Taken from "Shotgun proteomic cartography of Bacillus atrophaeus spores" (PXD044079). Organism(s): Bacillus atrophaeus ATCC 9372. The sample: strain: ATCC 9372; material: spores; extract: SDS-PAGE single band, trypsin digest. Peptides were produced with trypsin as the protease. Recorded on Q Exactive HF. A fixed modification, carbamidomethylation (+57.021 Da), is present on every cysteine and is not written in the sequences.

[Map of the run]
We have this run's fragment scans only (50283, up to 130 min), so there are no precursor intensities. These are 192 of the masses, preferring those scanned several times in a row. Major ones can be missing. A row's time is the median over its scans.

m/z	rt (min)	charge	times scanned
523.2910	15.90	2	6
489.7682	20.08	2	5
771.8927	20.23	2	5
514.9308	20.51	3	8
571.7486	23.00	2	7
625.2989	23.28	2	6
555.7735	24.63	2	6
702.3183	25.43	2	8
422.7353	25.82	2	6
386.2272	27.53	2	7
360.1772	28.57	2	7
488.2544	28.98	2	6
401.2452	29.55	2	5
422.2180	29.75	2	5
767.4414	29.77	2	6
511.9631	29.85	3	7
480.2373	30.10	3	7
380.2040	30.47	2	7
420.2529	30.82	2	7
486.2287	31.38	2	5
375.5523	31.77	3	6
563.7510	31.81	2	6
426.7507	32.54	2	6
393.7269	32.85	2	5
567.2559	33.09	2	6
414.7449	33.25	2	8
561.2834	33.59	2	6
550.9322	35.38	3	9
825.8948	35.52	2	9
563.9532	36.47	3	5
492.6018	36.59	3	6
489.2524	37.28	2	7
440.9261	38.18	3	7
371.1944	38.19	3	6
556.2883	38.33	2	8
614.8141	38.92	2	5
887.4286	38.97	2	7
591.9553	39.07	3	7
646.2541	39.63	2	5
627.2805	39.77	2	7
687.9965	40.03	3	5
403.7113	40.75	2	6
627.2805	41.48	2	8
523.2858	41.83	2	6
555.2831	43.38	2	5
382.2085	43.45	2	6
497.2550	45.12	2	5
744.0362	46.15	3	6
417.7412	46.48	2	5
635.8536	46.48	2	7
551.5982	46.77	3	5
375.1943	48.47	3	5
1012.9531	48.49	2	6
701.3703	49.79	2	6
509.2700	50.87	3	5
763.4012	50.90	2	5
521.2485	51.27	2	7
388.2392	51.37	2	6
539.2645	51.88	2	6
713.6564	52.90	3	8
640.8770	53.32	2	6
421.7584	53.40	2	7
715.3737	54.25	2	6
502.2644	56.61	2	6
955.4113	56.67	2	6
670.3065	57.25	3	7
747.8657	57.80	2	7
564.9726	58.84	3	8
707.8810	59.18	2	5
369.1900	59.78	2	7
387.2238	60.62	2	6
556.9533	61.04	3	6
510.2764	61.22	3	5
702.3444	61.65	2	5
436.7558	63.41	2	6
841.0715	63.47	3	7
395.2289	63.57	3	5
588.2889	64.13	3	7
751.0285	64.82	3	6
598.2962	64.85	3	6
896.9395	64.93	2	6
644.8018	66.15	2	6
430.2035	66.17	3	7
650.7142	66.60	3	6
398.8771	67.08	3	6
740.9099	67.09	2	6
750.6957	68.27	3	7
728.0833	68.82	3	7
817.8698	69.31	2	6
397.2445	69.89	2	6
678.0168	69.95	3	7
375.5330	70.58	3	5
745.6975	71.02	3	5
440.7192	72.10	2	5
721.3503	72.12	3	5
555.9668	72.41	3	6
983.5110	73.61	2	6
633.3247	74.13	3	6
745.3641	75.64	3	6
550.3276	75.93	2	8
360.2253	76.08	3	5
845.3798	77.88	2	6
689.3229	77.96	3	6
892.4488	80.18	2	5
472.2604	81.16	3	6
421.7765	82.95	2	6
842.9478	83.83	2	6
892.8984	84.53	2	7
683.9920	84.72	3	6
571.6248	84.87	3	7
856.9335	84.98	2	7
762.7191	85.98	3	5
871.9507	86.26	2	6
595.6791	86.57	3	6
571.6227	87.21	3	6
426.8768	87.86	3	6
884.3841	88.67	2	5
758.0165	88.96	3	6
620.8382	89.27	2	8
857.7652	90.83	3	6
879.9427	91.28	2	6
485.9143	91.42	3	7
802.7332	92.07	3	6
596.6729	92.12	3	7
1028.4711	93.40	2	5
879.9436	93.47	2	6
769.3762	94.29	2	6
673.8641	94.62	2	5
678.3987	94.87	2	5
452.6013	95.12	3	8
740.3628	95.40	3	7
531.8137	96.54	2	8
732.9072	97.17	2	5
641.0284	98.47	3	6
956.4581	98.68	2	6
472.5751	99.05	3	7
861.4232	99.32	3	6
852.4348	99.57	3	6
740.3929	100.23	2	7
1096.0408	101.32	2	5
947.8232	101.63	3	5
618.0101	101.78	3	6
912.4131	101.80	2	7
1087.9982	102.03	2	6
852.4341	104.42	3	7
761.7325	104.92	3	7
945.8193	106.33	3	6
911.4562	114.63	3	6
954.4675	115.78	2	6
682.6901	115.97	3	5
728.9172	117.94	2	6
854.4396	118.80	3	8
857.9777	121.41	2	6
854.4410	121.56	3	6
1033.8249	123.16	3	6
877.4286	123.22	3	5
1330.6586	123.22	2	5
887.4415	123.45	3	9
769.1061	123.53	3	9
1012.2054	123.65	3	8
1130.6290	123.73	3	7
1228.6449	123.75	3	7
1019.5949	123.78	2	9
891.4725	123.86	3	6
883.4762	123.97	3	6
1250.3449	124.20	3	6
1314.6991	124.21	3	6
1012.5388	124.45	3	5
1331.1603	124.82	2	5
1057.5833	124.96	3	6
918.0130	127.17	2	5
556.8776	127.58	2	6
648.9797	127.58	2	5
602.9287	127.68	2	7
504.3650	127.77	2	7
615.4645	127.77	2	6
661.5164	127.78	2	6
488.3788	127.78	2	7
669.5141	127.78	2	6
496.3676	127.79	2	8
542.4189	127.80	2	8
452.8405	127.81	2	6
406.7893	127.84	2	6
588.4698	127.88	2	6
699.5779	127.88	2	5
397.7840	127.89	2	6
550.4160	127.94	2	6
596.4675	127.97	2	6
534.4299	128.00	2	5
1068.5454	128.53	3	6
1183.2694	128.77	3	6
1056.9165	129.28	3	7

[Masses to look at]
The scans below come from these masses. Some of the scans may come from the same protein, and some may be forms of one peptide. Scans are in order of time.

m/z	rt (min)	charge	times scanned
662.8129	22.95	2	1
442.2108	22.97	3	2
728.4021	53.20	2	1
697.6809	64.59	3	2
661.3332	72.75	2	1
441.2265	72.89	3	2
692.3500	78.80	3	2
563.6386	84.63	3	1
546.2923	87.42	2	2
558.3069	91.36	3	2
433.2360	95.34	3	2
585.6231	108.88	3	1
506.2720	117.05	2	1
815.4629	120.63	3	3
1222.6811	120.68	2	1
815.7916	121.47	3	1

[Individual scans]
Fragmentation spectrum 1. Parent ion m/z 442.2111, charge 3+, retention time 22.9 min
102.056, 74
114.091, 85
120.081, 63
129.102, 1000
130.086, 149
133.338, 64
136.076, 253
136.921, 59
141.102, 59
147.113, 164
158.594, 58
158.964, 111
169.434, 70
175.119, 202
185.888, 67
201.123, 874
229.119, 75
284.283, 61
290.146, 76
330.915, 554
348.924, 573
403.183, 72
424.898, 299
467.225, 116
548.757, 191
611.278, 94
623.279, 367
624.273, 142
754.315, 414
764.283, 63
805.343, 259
Peak labels:
147.113  y1
611.278  y5
805.343  y7
403.183  y7++
467.225  y8++
548.757  y9++
229.119  b2
129.102  y1-H2O
130.086  y1-NH3
201.123  a2
102.056  immonium E
136.076  immonium Y
Call: DIYKGHDGYEK
Estimated confidence: secure, 99%
From: Response regulator aspartate phosphatase (BATR1942_09930, A0ABN3ZBF2)

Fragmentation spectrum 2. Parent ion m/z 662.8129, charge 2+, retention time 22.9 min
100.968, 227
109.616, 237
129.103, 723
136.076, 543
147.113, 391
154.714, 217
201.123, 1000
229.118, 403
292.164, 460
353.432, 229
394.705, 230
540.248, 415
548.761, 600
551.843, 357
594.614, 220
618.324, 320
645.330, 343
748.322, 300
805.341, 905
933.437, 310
Same neutral mass as scan 1, at another charge and at about the same time. Recurring here: that scan's b2, y1, y7 and y9++.
Peak labels:
147.113  y1
748.322  y6
805.341  y7
933.437  y8
548.761  y9++
229.118  b2
129.103  y1-H2O
540.248  y9-NH3++
201.123  a2
292.164  int. YK
136.076  immonium Y
Call: DIYKGHDGYEK
Estimated confidence: secure, 99%
From: Response regulator aspartate phosphatase (BATR1942_09930, A0ABN3ZBF2)

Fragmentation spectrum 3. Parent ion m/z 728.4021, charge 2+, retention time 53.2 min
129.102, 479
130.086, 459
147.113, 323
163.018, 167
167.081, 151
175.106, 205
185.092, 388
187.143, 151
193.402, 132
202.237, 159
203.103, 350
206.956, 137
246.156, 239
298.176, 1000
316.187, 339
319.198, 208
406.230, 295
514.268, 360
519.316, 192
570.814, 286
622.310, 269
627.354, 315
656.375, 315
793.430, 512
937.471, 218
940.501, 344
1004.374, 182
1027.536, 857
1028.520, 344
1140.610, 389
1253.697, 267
Peak labels:
147.113  y1
319.198  y3
406.230  y4
519.316  y5
656.375  y6
793.430  y7
940.501  y8
1027.536  y9
514.268  y9++
1140.610  y10
570.814  y10++
1253.697  y11
627.354  y11++
203.103  b2
316.187  b3
129.102  y1-H2O
130.086  y1-NH3
185.092  b2-H2O
298.176  b3-H2O
175.106  a2
Call: TTLLSFHHLSTAK
Estimated confidence: secure, 99%
From: Response regulator aspartate phosphatase (BATR1942_09930, A0ABN3ZBF2)

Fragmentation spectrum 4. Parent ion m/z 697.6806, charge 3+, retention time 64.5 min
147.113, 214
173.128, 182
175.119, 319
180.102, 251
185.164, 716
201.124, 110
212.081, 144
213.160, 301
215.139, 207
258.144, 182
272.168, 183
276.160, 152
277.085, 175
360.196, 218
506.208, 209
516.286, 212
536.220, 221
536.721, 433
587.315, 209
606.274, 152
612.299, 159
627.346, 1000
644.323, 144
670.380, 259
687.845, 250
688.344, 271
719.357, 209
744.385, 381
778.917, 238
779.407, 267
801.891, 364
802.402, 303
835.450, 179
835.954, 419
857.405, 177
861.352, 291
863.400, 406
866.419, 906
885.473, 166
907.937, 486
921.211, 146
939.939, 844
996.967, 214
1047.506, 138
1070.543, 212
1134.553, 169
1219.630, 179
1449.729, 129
Peak labels:
147.113  y1
276.160  y2
606.274  y5
719.357  y6
644.323  y11++
687.845  y12++
744.385  y13++
801.891  y14++
866.419  y15++
939.939  y16++
213.160  b2
360.196  b3
1047.506  b9
258.144  y2-H2O
857.405  y15-H2O++
907.937  y16-CH4SO++
185.164  a2
688.344  y12++ isotope
Call: VLM(ox)EDISSREPVLSNEEK
Estimated confidence: secure, 99%
From: Response regulator aspartate phosphatase (BATR1942_09930, A0ABN3ZBF2)

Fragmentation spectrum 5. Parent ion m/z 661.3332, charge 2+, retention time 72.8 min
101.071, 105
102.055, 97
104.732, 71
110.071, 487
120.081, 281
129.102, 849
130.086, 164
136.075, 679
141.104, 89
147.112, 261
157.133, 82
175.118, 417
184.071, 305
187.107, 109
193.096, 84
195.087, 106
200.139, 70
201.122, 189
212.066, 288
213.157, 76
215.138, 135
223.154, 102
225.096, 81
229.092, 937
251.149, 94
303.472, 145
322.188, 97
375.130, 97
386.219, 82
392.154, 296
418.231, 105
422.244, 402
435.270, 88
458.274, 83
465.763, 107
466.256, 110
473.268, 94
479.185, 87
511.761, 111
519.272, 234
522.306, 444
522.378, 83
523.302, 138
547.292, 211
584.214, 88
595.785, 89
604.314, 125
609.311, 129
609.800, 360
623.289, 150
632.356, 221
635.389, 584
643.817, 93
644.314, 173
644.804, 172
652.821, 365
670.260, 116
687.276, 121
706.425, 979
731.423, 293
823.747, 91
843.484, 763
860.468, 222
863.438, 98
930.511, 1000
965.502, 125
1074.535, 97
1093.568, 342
Peak labels:
175.118  y1
322.188  y2
435.270  y3
522.306  y4
635.389  y5
706.425  y6
843.484  y7
422.244  y7++
930.511  y8
465.763  y8++
1093.568  y9
547.292  y9++
604.314  y10++
229.092  b2
392.154  b3
479.185  b4
687.276  b6
212.066  b2-NH3
375.130  b3-NH3
670.260  b6-NH3
652.821  precursor-NH3++
201.122  int. LS
225.096  int. SH
110.071  immonium H
120.081  immonium F
136.075  immonium Y
Call: NNYSHALSLFR
Estimated confidence: secure, 99%
From: Response regulator aspartate phosphatase (BATR1942_09930, A0ABN3ZBF2)
Probably mixed in: KTDKLTGYDVEVITEAAK [z=3] - y1 147.112, y4 418.231, b4 473.268, y5 519.272, y6 632.356, y7 731.423, y8 860.468

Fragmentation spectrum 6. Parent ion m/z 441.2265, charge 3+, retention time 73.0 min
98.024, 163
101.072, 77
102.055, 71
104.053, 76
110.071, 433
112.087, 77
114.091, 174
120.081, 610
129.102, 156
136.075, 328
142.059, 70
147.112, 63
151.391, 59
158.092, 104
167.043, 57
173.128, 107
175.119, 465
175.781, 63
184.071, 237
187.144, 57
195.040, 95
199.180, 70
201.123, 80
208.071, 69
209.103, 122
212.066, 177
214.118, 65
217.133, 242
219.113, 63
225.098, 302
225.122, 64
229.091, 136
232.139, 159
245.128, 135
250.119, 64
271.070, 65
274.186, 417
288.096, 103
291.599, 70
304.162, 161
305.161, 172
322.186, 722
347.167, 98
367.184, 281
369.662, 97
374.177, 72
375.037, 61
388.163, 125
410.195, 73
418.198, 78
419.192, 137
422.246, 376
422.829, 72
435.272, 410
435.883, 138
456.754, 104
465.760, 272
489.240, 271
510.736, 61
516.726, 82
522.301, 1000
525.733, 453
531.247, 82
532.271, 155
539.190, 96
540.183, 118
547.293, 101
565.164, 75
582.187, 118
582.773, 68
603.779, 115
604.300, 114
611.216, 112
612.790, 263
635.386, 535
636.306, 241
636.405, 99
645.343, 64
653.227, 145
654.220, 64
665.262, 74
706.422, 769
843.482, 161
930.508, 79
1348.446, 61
Same neutral mass as scan 5, in a different charge state and at about the same time. Recurring here: scan 5's y4, y5, y6, y7, y7++, y8, y8++ and y9++.
Peak labels:
175.119  y1
322.186  y2
435.272  y3
522.301  y4
635.386  y5
706.422  y6
843.482  y7
422.246  y7++
930.508  y8
465.760  y8++
547.293  y9++
229.091  b2
158.092  y1-NH3
305.161  y2-NH3
456.754  y8-H2O++
212.066  b2-NH3
173.128  int. LS-CO
201.123  int. LS
209.103  int. HA
225.098  int. SH
388.163  int. YSH
110.071  immonium H
112.087  immonium R-NH3
120.081  immonium F
136.075  immonium Y
Call: NNYSHALSLFR
Estimated confidence: secure, 99%
From: Response regulator aspartate phosphatase (BATR1942_09930, A0ABN3ZBF2)

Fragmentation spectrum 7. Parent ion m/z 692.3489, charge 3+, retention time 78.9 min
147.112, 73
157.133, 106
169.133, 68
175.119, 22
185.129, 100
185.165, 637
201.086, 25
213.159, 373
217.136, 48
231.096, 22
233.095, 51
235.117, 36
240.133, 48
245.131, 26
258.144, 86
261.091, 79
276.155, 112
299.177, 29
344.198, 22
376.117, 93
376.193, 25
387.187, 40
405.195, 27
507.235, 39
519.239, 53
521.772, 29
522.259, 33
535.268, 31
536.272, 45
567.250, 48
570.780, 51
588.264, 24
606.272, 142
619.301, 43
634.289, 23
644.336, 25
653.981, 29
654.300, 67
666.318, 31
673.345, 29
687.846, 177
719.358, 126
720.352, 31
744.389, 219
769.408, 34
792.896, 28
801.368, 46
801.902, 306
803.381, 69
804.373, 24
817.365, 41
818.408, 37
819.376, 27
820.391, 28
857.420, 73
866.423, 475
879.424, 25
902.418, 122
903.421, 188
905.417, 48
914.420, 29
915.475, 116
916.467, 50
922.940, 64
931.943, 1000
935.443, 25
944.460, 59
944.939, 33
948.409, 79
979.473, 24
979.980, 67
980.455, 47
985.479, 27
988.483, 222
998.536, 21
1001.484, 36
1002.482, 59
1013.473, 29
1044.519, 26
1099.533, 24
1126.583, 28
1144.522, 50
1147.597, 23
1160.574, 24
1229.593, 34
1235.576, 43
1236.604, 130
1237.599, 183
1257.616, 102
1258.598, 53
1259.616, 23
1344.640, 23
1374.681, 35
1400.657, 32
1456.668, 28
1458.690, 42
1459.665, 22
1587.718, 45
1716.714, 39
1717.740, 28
Against scan 4, this peptide measures about 16.00 Da lighter. The peaks in common include that scan's y2, y5, y6, y11++, y12++, y13++, y14++ and y15++. Shifted by that mass, divided by the ion's charge: that scan's b3 to 344.198, y16++ to 931.943.
Peak labels:
147.112  y1
276.155  y2
405.195  y3
519.239  y4
606.272  y5
719.358  y6
915.475  y8
1044.519  y9
644.336  y11++
1374.681  y12
687.846  y12++
744.389  y13++
801.902  y14++
866.423  y15++
931.943  y16++
988.483  y17++
213.159  b2
344.198  b3
588.264  b5
1257.616  b11
258.144  y2-H2O
387.187  y3-H2O
792.896  y14-H2O++
922.940  y16-H2O++
979.473  y17-H2O++
979.980  y17-NH3++
185.165  a2
217.136  int. LM-CO
233.095  int. ME-CO
245.131  int. LM
261.091  int. ME
376.117  int. MED
Call: VLMEDISSREPVLSNEEK
Estimated confidence: secure, 99%
From: Response regulator aspartate phosphatase (BATR1942_09930, A0ABN3ZBF2)

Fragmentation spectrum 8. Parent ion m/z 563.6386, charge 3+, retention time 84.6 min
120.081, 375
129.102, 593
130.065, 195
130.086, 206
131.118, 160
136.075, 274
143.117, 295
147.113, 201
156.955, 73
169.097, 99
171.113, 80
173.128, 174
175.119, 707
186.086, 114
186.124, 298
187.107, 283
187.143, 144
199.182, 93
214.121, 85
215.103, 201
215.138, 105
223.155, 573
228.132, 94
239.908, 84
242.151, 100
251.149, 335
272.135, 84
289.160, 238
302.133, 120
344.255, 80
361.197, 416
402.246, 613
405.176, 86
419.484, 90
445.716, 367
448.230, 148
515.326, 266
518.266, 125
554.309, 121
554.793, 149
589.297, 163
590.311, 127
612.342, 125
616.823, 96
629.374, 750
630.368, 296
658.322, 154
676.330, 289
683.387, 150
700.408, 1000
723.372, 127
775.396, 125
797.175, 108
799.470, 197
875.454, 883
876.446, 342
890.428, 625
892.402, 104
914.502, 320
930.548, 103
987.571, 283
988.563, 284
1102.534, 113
Peak labels:
175.119  y1
289.160  y2
402.246  y3
515.326  y4
629.374  y5
700.408  y6
799.470  y7
914.502  y8
405.176  b3
518.266  b4
589.297  b5
676.330  b6
775.396  b7
890.428  b8
445.716  b8++
272.135  y2-NH3
612.342  y5-NH3
683.387  y6-NH3
658.322  b6-H2O
143.117  int. VA-CO
169.097  int. SV-H2O
171.113  int. VA
186.086  int. AN
187.107  int. SV
215.103  int. VD
228.132  int. NL
302.133  int. SVD
Call: M(ox)KEIASVDVANLINR
Estimated confidence: secure, 98%
From: Response regulator aspartate phosphatase (BATR1942_09930, A0ABN3ZBF2)

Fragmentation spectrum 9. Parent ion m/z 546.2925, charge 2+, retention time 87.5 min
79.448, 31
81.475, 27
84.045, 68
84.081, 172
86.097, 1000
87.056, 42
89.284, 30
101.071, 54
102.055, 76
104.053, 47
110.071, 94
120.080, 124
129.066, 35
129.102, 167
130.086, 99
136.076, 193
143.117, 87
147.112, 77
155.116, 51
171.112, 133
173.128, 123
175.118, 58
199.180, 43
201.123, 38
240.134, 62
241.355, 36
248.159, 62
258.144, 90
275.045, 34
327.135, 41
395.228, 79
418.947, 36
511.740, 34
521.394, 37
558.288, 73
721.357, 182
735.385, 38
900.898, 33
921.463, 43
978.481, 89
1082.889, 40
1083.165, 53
Peak labels:
147.112  y1
248.159  y2
395.228  y3
558.288  y4
721.357  y5
921.463  y7
978.481  y8
171.112  b2
258.144  b3
129.102  y1-H2O
130.086  y1-NH3
240.134  b3-H2O
143.117  a2
173.128  int. SL-CO
201.123  int. SL
327.135  int. YY
84.081  immonium K-NH3
86.097  immonium L/I
120.080  immonium F
136.076  immonium Y
Call: LGSLYYFTK
Estimated confidence: secure, 99%
From: Response regulator aspartate phosphatase (BATR1942_09930, A0ABN3ZBF2)

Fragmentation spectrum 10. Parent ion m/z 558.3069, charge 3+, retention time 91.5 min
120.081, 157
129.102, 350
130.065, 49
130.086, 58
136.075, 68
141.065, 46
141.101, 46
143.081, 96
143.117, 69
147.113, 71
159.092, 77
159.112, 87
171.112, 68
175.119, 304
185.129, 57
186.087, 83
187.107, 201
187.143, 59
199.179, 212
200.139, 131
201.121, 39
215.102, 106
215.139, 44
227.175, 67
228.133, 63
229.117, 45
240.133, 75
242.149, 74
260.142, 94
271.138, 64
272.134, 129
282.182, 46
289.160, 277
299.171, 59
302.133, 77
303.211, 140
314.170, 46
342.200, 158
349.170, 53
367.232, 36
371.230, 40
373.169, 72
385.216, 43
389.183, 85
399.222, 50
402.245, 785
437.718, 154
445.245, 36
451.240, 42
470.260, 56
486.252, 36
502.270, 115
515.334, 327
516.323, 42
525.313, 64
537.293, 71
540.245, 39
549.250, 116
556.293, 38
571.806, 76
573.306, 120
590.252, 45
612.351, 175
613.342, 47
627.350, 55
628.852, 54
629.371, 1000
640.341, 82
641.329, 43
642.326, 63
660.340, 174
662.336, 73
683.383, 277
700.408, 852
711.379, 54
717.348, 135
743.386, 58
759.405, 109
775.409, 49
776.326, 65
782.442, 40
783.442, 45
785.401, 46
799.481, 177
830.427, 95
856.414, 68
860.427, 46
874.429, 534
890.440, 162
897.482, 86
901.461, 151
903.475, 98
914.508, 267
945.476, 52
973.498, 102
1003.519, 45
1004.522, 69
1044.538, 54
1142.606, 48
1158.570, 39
Against scan 8, this peptide measures about 16.00 Da lighter. Recurring here: that scan's y1, y2, y3, y4, y5, y6, y7 and y8. Shifted by that mass: that scan's b3 to 389.183, b4 to 502.270, b5 to 573.306, b6 to 660.340, b7 to 759.405.
Peak labels:
175.119  y1
289.160  y2
402.245  y3
515.334  y4
629.371  y5
700.408  y6
799.481  y7
914.508  y8
260.142  b2
389.183  b3
502.270  b4
573.306  b5
660.340  b6
759.405  b7
874.429  b8
437.718  b8++
973.498  b9
1044.538  b10
1158.570  b11
272.134  y2-NH3
385.216  y3-NH3
612.351  y5-NH3
683.383  y6-NH3
782.442  y7-NH3
897.482  y8-NH3
642.326  b6-H2O
856.414  b8-H2O
143.117  int. VA-CO
159.112  int. SV-CO
171.112  int. VA
185.129  int. IA
186.087  int. AN
187.107  int. SV
199.179  int. LI-CO
200.139  int. NL-CO
215.102  int. VD
227.175  int. LI
228.133  int. NL
299.171  int. ANL
302.133  int. SVD
314.170  int. EIA
371.230  int. KEI
373.169  int. ASVD
Call: MKEIASVDVANLINR
Estimated confidence: probable, 95%
From: Response regulator aspartate phosphatase (BATR1942_09930, A0ABN3ZBF2)

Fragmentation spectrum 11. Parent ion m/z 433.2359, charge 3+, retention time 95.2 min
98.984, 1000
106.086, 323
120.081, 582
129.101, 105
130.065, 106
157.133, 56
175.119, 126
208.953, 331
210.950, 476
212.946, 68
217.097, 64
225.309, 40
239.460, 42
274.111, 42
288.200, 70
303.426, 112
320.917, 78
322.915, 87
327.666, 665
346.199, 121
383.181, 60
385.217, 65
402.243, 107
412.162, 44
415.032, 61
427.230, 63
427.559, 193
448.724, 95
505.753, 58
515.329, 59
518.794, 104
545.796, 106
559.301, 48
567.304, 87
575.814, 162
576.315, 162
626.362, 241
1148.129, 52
Peak labels:
175.119  y1
288.200  y2
402.243  y3
515.329  y4
518.794  y8++
346.199  y8+++
575.814  y9++
448.724  b7++
505.753  b8++
385.217  y3-NH3
567.304  y9-NH3++
383.181  b6-H2O++
427.230  precursor-H2O+++
427.559  precursor-NH3+++
120.081  immonium F
576.315  y9++ isotope
Call: FNLIKELNLR plus a calcium ion in place of two protons (+37.947 Da), site not determined
Estimated confidence: probable, 90%
From: Spore peptidoglycan hydrolase (BATR1942_18690, A0ABN3ZFU9)

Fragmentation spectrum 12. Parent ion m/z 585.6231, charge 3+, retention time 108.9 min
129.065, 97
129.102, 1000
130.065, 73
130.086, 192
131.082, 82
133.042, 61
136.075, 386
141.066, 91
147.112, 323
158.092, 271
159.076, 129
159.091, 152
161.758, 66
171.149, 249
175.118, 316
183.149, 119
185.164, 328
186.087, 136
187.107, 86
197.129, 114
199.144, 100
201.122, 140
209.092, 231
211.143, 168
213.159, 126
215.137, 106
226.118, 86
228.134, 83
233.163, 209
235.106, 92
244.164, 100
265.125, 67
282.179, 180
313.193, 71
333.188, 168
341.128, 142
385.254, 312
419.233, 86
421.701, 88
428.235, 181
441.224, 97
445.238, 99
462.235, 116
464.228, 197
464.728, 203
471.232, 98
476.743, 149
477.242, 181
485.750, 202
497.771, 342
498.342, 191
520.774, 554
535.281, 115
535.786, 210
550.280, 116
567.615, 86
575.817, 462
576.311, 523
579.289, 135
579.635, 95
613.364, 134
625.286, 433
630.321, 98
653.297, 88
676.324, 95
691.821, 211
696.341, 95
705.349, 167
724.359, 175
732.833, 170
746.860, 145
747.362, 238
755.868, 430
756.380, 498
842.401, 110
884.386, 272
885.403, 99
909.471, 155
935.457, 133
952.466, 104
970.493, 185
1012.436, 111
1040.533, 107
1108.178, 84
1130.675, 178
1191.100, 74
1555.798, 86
Peak labels:
175.118  y1
333.188  y3
462.235  y4
625.286  y5
724.359  y6
884.386  y7
1012.436  y8
186.087  b2
630.321  b6
265.125  b3-H2O
158.092  a2
133.042  immonium C(cam)
136.075  immonium Y
Call: NAPIAYLQCVYESAR
Estimated confidence: secure, 99%
From: Response regulator aspartate phosphatase (BATR1942_09930, A0ABN3ZBF2)

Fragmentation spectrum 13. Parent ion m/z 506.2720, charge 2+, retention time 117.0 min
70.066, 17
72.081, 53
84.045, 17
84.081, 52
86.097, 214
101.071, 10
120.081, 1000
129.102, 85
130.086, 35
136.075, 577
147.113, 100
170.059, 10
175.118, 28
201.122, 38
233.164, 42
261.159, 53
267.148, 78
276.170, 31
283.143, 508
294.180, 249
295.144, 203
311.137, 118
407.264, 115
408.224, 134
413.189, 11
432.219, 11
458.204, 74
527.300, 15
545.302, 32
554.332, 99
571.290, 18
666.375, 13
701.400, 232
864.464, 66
Peak labels:
147.113  y1
294.180  y2
407.264  y3
554.332  y4
701.400  y5
864.464  y6
311.137  b2
458.204  b3
129.102  y1-H2O
130.086  y1-NH3
276.170  y2-H2O
283.143  a2
233.164  int. FL-CO
261.159  int. FL
267.148  int. FF-CO
295.144  int. FF
408.224  int. FFL
571.290  int. YFFL
84.081  immonium K-NH3
86.097  immonium L/I
120.081  immonium F
136.075  immonium Y
Call: FYFFLFK
Estimated confidence: secure, 99%
From: Response regulator aspartate phosphatase (BATR1942_09930, A0ABN3ZBF2)

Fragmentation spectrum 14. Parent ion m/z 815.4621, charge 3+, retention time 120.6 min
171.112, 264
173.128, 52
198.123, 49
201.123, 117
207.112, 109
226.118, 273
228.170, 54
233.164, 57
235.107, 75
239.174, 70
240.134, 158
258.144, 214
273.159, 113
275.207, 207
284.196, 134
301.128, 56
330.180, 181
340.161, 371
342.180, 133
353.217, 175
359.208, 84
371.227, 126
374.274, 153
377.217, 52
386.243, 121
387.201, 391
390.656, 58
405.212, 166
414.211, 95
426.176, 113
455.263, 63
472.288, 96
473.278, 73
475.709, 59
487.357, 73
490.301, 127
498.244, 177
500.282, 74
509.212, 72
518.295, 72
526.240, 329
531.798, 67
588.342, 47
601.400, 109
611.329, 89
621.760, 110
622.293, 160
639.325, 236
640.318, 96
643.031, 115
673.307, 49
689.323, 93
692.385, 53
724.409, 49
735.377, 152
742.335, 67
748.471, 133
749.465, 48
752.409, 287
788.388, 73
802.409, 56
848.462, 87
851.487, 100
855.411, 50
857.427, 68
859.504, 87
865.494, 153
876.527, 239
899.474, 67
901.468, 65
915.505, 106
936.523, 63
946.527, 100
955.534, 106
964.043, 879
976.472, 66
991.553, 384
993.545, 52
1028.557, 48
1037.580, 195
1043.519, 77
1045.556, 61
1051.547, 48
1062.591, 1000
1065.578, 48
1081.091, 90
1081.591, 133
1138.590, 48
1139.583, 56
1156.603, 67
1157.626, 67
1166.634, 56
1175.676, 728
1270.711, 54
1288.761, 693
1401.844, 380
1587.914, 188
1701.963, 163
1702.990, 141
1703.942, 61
Peak labels:
275.207  y2
374.274  y3
487.357  y4
601.400  y5
748.471  y6
876.527  y7
991.553  y8
1062.591  y9
531.798  y9++
1175.676  y10
588.342  y10++
1288.761  y11
1401.844  y12
1587.914  y13
1701.963  y14
851.487  y14++
915.505  y15++
964.043  y16++
1037.580  y17++
1081.091  y18++
171.112  b2
284.196  b3
371.227  b4
518.295  b5
1043.519  b9
1156.603  b10
859.504  y7-NH3
1045.556  y9-NH3
955.534  y16-NH3++
1157.626  y20-NH3++
353.217  b4-H2O
500.282  b5-H2O
1138.590  b10-H2O
1139.583  b10-NH3
490.301  a5
173.128  int. LS-CO
198.123  int. PQ-CO
201.123  int. LS
207.112  int. SF-CO
226.118  int. PQ
228.170  int. VK
235.107  int. SF
240.134  int. GLS-H2O
258.144  int. GLS
301.128  int. NW
340.161  int. PQN
405.212  int. GLSF
414.211  int. NWL
526.240  int. PQNW
639.325  int. PQNWL
752.409  int. PQNWLL
1081.591  y18++ isotope
Call: LGLSFPQNWLLIADQFNIVKK
Estimated confidence: secure, 99%
From: Spore peptidoglycan hydrolase (BATR1942_18690, A0ABN3ZFU9)

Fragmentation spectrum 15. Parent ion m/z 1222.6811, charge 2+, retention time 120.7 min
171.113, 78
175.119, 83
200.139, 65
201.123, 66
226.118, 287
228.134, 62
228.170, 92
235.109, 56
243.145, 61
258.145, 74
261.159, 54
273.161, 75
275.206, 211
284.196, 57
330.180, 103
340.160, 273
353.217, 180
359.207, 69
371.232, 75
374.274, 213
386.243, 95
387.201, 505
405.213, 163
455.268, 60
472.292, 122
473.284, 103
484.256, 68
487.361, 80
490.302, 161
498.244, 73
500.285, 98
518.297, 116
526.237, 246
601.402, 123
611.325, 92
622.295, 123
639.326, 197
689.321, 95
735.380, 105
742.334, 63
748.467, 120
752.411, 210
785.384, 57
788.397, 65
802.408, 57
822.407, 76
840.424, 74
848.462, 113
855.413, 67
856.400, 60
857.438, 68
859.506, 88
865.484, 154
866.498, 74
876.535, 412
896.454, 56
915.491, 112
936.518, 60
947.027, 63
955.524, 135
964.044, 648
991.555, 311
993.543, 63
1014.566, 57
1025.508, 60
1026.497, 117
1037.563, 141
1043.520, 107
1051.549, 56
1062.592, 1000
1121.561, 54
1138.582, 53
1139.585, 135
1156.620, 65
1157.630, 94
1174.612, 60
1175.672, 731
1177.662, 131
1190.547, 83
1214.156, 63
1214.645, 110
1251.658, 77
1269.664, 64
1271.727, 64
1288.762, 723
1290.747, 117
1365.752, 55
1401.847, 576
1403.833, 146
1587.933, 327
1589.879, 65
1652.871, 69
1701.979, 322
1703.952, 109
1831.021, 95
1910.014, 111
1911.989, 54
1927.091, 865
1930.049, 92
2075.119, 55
Same neutral mass as scan 14, at another charge and at about the same time. The peaks in common include that scan's y9, y10, y11, y12, y13, y14, y16++ and y17++.
Peak labels:
275.206  y2
374.274  y3
487.361  y4
601.402  y5
748.467  y6
876.535  y7
991.555  y8
1062.592  y9
1175.672  y10
1288.762  y11
1401.847  y12
1587.933  y13
1701.979  y14
1927.091  y16
964.044  y16++
1037.563  y17++
171.113  b2
284.196  b3
371.232  b4
518.297  b5
857.438  b8
1043.520  b9
1156.620  b10
859.506  y7-NH3
1271.727  y11-NH3
955.524  y16-NH3++
1157.630  y20-NH3++
353.217  b4-H2O
500.285  b5-H2O
840.424  b8-NH3
1025.508  b9-H2O
1026.497  b9-NH3
1138.582  b10-H2O
1139.585  b10-NH3
1365.752  b12-NH3
490.302  a5
1214.156  precursor-NH3++
200.139  int. NI-CO
201.123  int. LS
226.118  int. PQ
228.134  int. NI
228.170  int. VK
235.109  int. SF
258.145  int. GLS
340.160  int. PQN
405.213  int. GLSF
526.237  int. PQNW
639.326  int. PQNWL
752.411  int. PQNWLL
Call: LGLSFPQNWLLIADQFNIVKK
Estimated confidence: probable, 90%
From: Spore peptidoglycan hydrolase (BATR1942_18690, A0ABN3ZFU9)

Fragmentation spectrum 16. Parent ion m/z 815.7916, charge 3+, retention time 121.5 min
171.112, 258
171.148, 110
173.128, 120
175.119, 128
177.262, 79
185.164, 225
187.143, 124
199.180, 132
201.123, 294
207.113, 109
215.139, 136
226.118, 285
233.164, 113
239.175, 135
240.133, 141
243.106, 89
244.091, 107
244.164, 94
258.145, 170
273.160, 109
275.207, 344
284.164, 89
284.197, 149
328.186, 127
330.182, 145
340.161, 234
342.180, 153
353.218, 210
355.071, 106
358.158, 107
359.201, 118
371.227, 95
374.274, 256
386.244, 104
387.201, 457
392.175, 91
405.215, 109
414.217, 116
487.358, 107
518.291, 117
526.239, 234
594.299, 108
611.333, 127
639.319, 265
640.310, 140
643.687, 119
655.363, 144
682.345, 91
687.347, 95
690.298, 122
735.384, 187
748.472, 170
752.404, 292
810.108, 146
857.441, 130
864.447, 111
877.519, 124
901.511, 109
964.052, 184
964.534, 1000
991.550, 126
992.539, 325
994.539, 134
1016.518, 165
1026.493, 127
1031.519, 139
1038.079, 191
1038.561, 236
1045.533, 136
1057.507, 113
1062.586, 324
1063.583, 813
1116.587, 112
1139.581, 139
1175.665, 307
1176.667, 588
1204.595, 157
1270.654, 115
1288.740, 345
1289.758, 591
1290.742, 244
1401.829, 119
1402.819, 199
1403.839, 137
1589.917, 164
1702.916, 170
Relative to scan 14, this peptide measures about 0.99 Da heavier. Recurring here: scan 14's b2, b3, b4, b5, y2, y3, y4 and y6. Moved by the same mass: scan 14's y7 to 877.519, y8 to 992.539, y9 to 1063.583, y10 to 1176.667, y11 to 1289.758.
Peak labels:
275.207  y2
374.274  y3
487.358  y4
748.472  y6
877.519  y7
992.539  y8
1063.583  y9
1176.667  y10
1289.758  y11
1402.819  y12
964.534  y16++
1038.079  y17++
171.112  b2
284.197  b3
371.227  b4
518.291  b5
857.441  b8
353.218  b4-H2O
1026.493  b9-NH3
1139.581  b10-NH3
810.108  precursor-NH3+++
240.133  int. GLS-H2O
258.145  int. GLS
340.161  int. PQN
405.215  int. GLSF
526.239  int. PQNW
639.319  int. PQNWL
752.404  int. PQNWLL
Call: LGLSFPQNWLLIADQ(deam)FNIVKK
Estimated confidence: probable, 90%
Not ruled out: LGLSFPQNWLLIADQFN(deam)IVKK (outside chance, 5%)
From: Spore peptidoglycan hydrolase (BATR1942_18690, A0ABN3ZFU9)

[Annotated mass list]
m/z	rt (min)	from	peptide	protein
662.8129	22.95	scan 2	DIYKGHDGYEK	Response regulator aspartate phosphatase (A0ABN3ZBF2)
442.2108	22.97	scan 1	DIYKGHDGYEK	Response regulator aspartate phosphatase (A0ABN3ZBF2)
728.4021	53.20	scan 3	TTLLSFHHLSTAK	Response regulator aspartate phosphatase (A0ABN3ZBF2)
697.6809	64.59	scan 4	VLM(ox)EDISSREPVLSNEEK	Response regulator aspartate phosphatase (A0ABN3ZBF2)
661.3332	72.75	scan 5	NNYSHALSLFR	Response regulator aspartate phosphatase (A0ABN3ZBF2)
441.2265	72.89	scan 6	NNYSHALSLFR	Response regulator aspartate phosphatase (A0ABN3ZBF2)
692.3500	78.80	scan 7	VLMEDISSREPVLSNEEK	Response regulator aspartate phosphatase (A0ABN3ZBF2)
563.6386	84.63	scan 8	M(ox)KEIASVDVANLINR	Response regulator aspartate phosphatase (A0ABN3ZBF2)
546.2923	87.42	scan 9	LGSLYYFTK	Response regulator aspartate phosphatase (A0ABN3ZBF2)
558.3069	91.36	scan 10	MKEIASVDVANLINR	Response regulator aspartate phosphatase (A0ABN3ZBF2)
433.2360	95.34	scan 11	FNLIKELNLR with a calcium ion in place of two protons (+37.947 Da) (unlocalised)	Spore peptidoglycan hydrolase (A0ABN3ZFU9)
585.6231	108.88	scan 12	NAPIAYLQCVYESAR	Response regulator aspartate phosphatase (A0ABN3ZBF2)
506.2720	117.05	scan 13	FYFFLFK	Response regulator aspartate phosphatase (A0ABN3ZBF2)
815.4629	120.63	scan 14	LGLSFPQNWLLIADQFNIVKK	Spore peptidoglycan hydrolase (A0ABN3ZFU9)
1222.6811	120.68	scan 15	LGLSFPQNWLLIADQFNIVKK	Spore peptidoglycan hydrolase (A0ABN3ZFU9)
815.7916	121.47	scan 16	LGLSFPQNWLLIADQ(deam)FNIVKK (site uncertain)	Spore peptidoglycan hydrolase (A0ABN3ZFU9)

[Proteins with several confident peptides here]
- Scans 1, 2, 3, 4, 5, 6, 7, 8, 9, 10, 12 and 13: 8 peptides of Response regulator aspartate phosphatase (BATR1942_09930, A0ABN3ZBF2). These scans cover residues 1-15, 61-78, 87-93, 101-111, 133-165 and 243-257 of its 363 residues.
- Scans 11, 14, 15 and 16: 2 peptides of Spore peptidoglycan hydrolase (BATR1942_18690, A0ABN3ZFU9). These scans cover residues 387-396 and 403-423 of its 426 residues.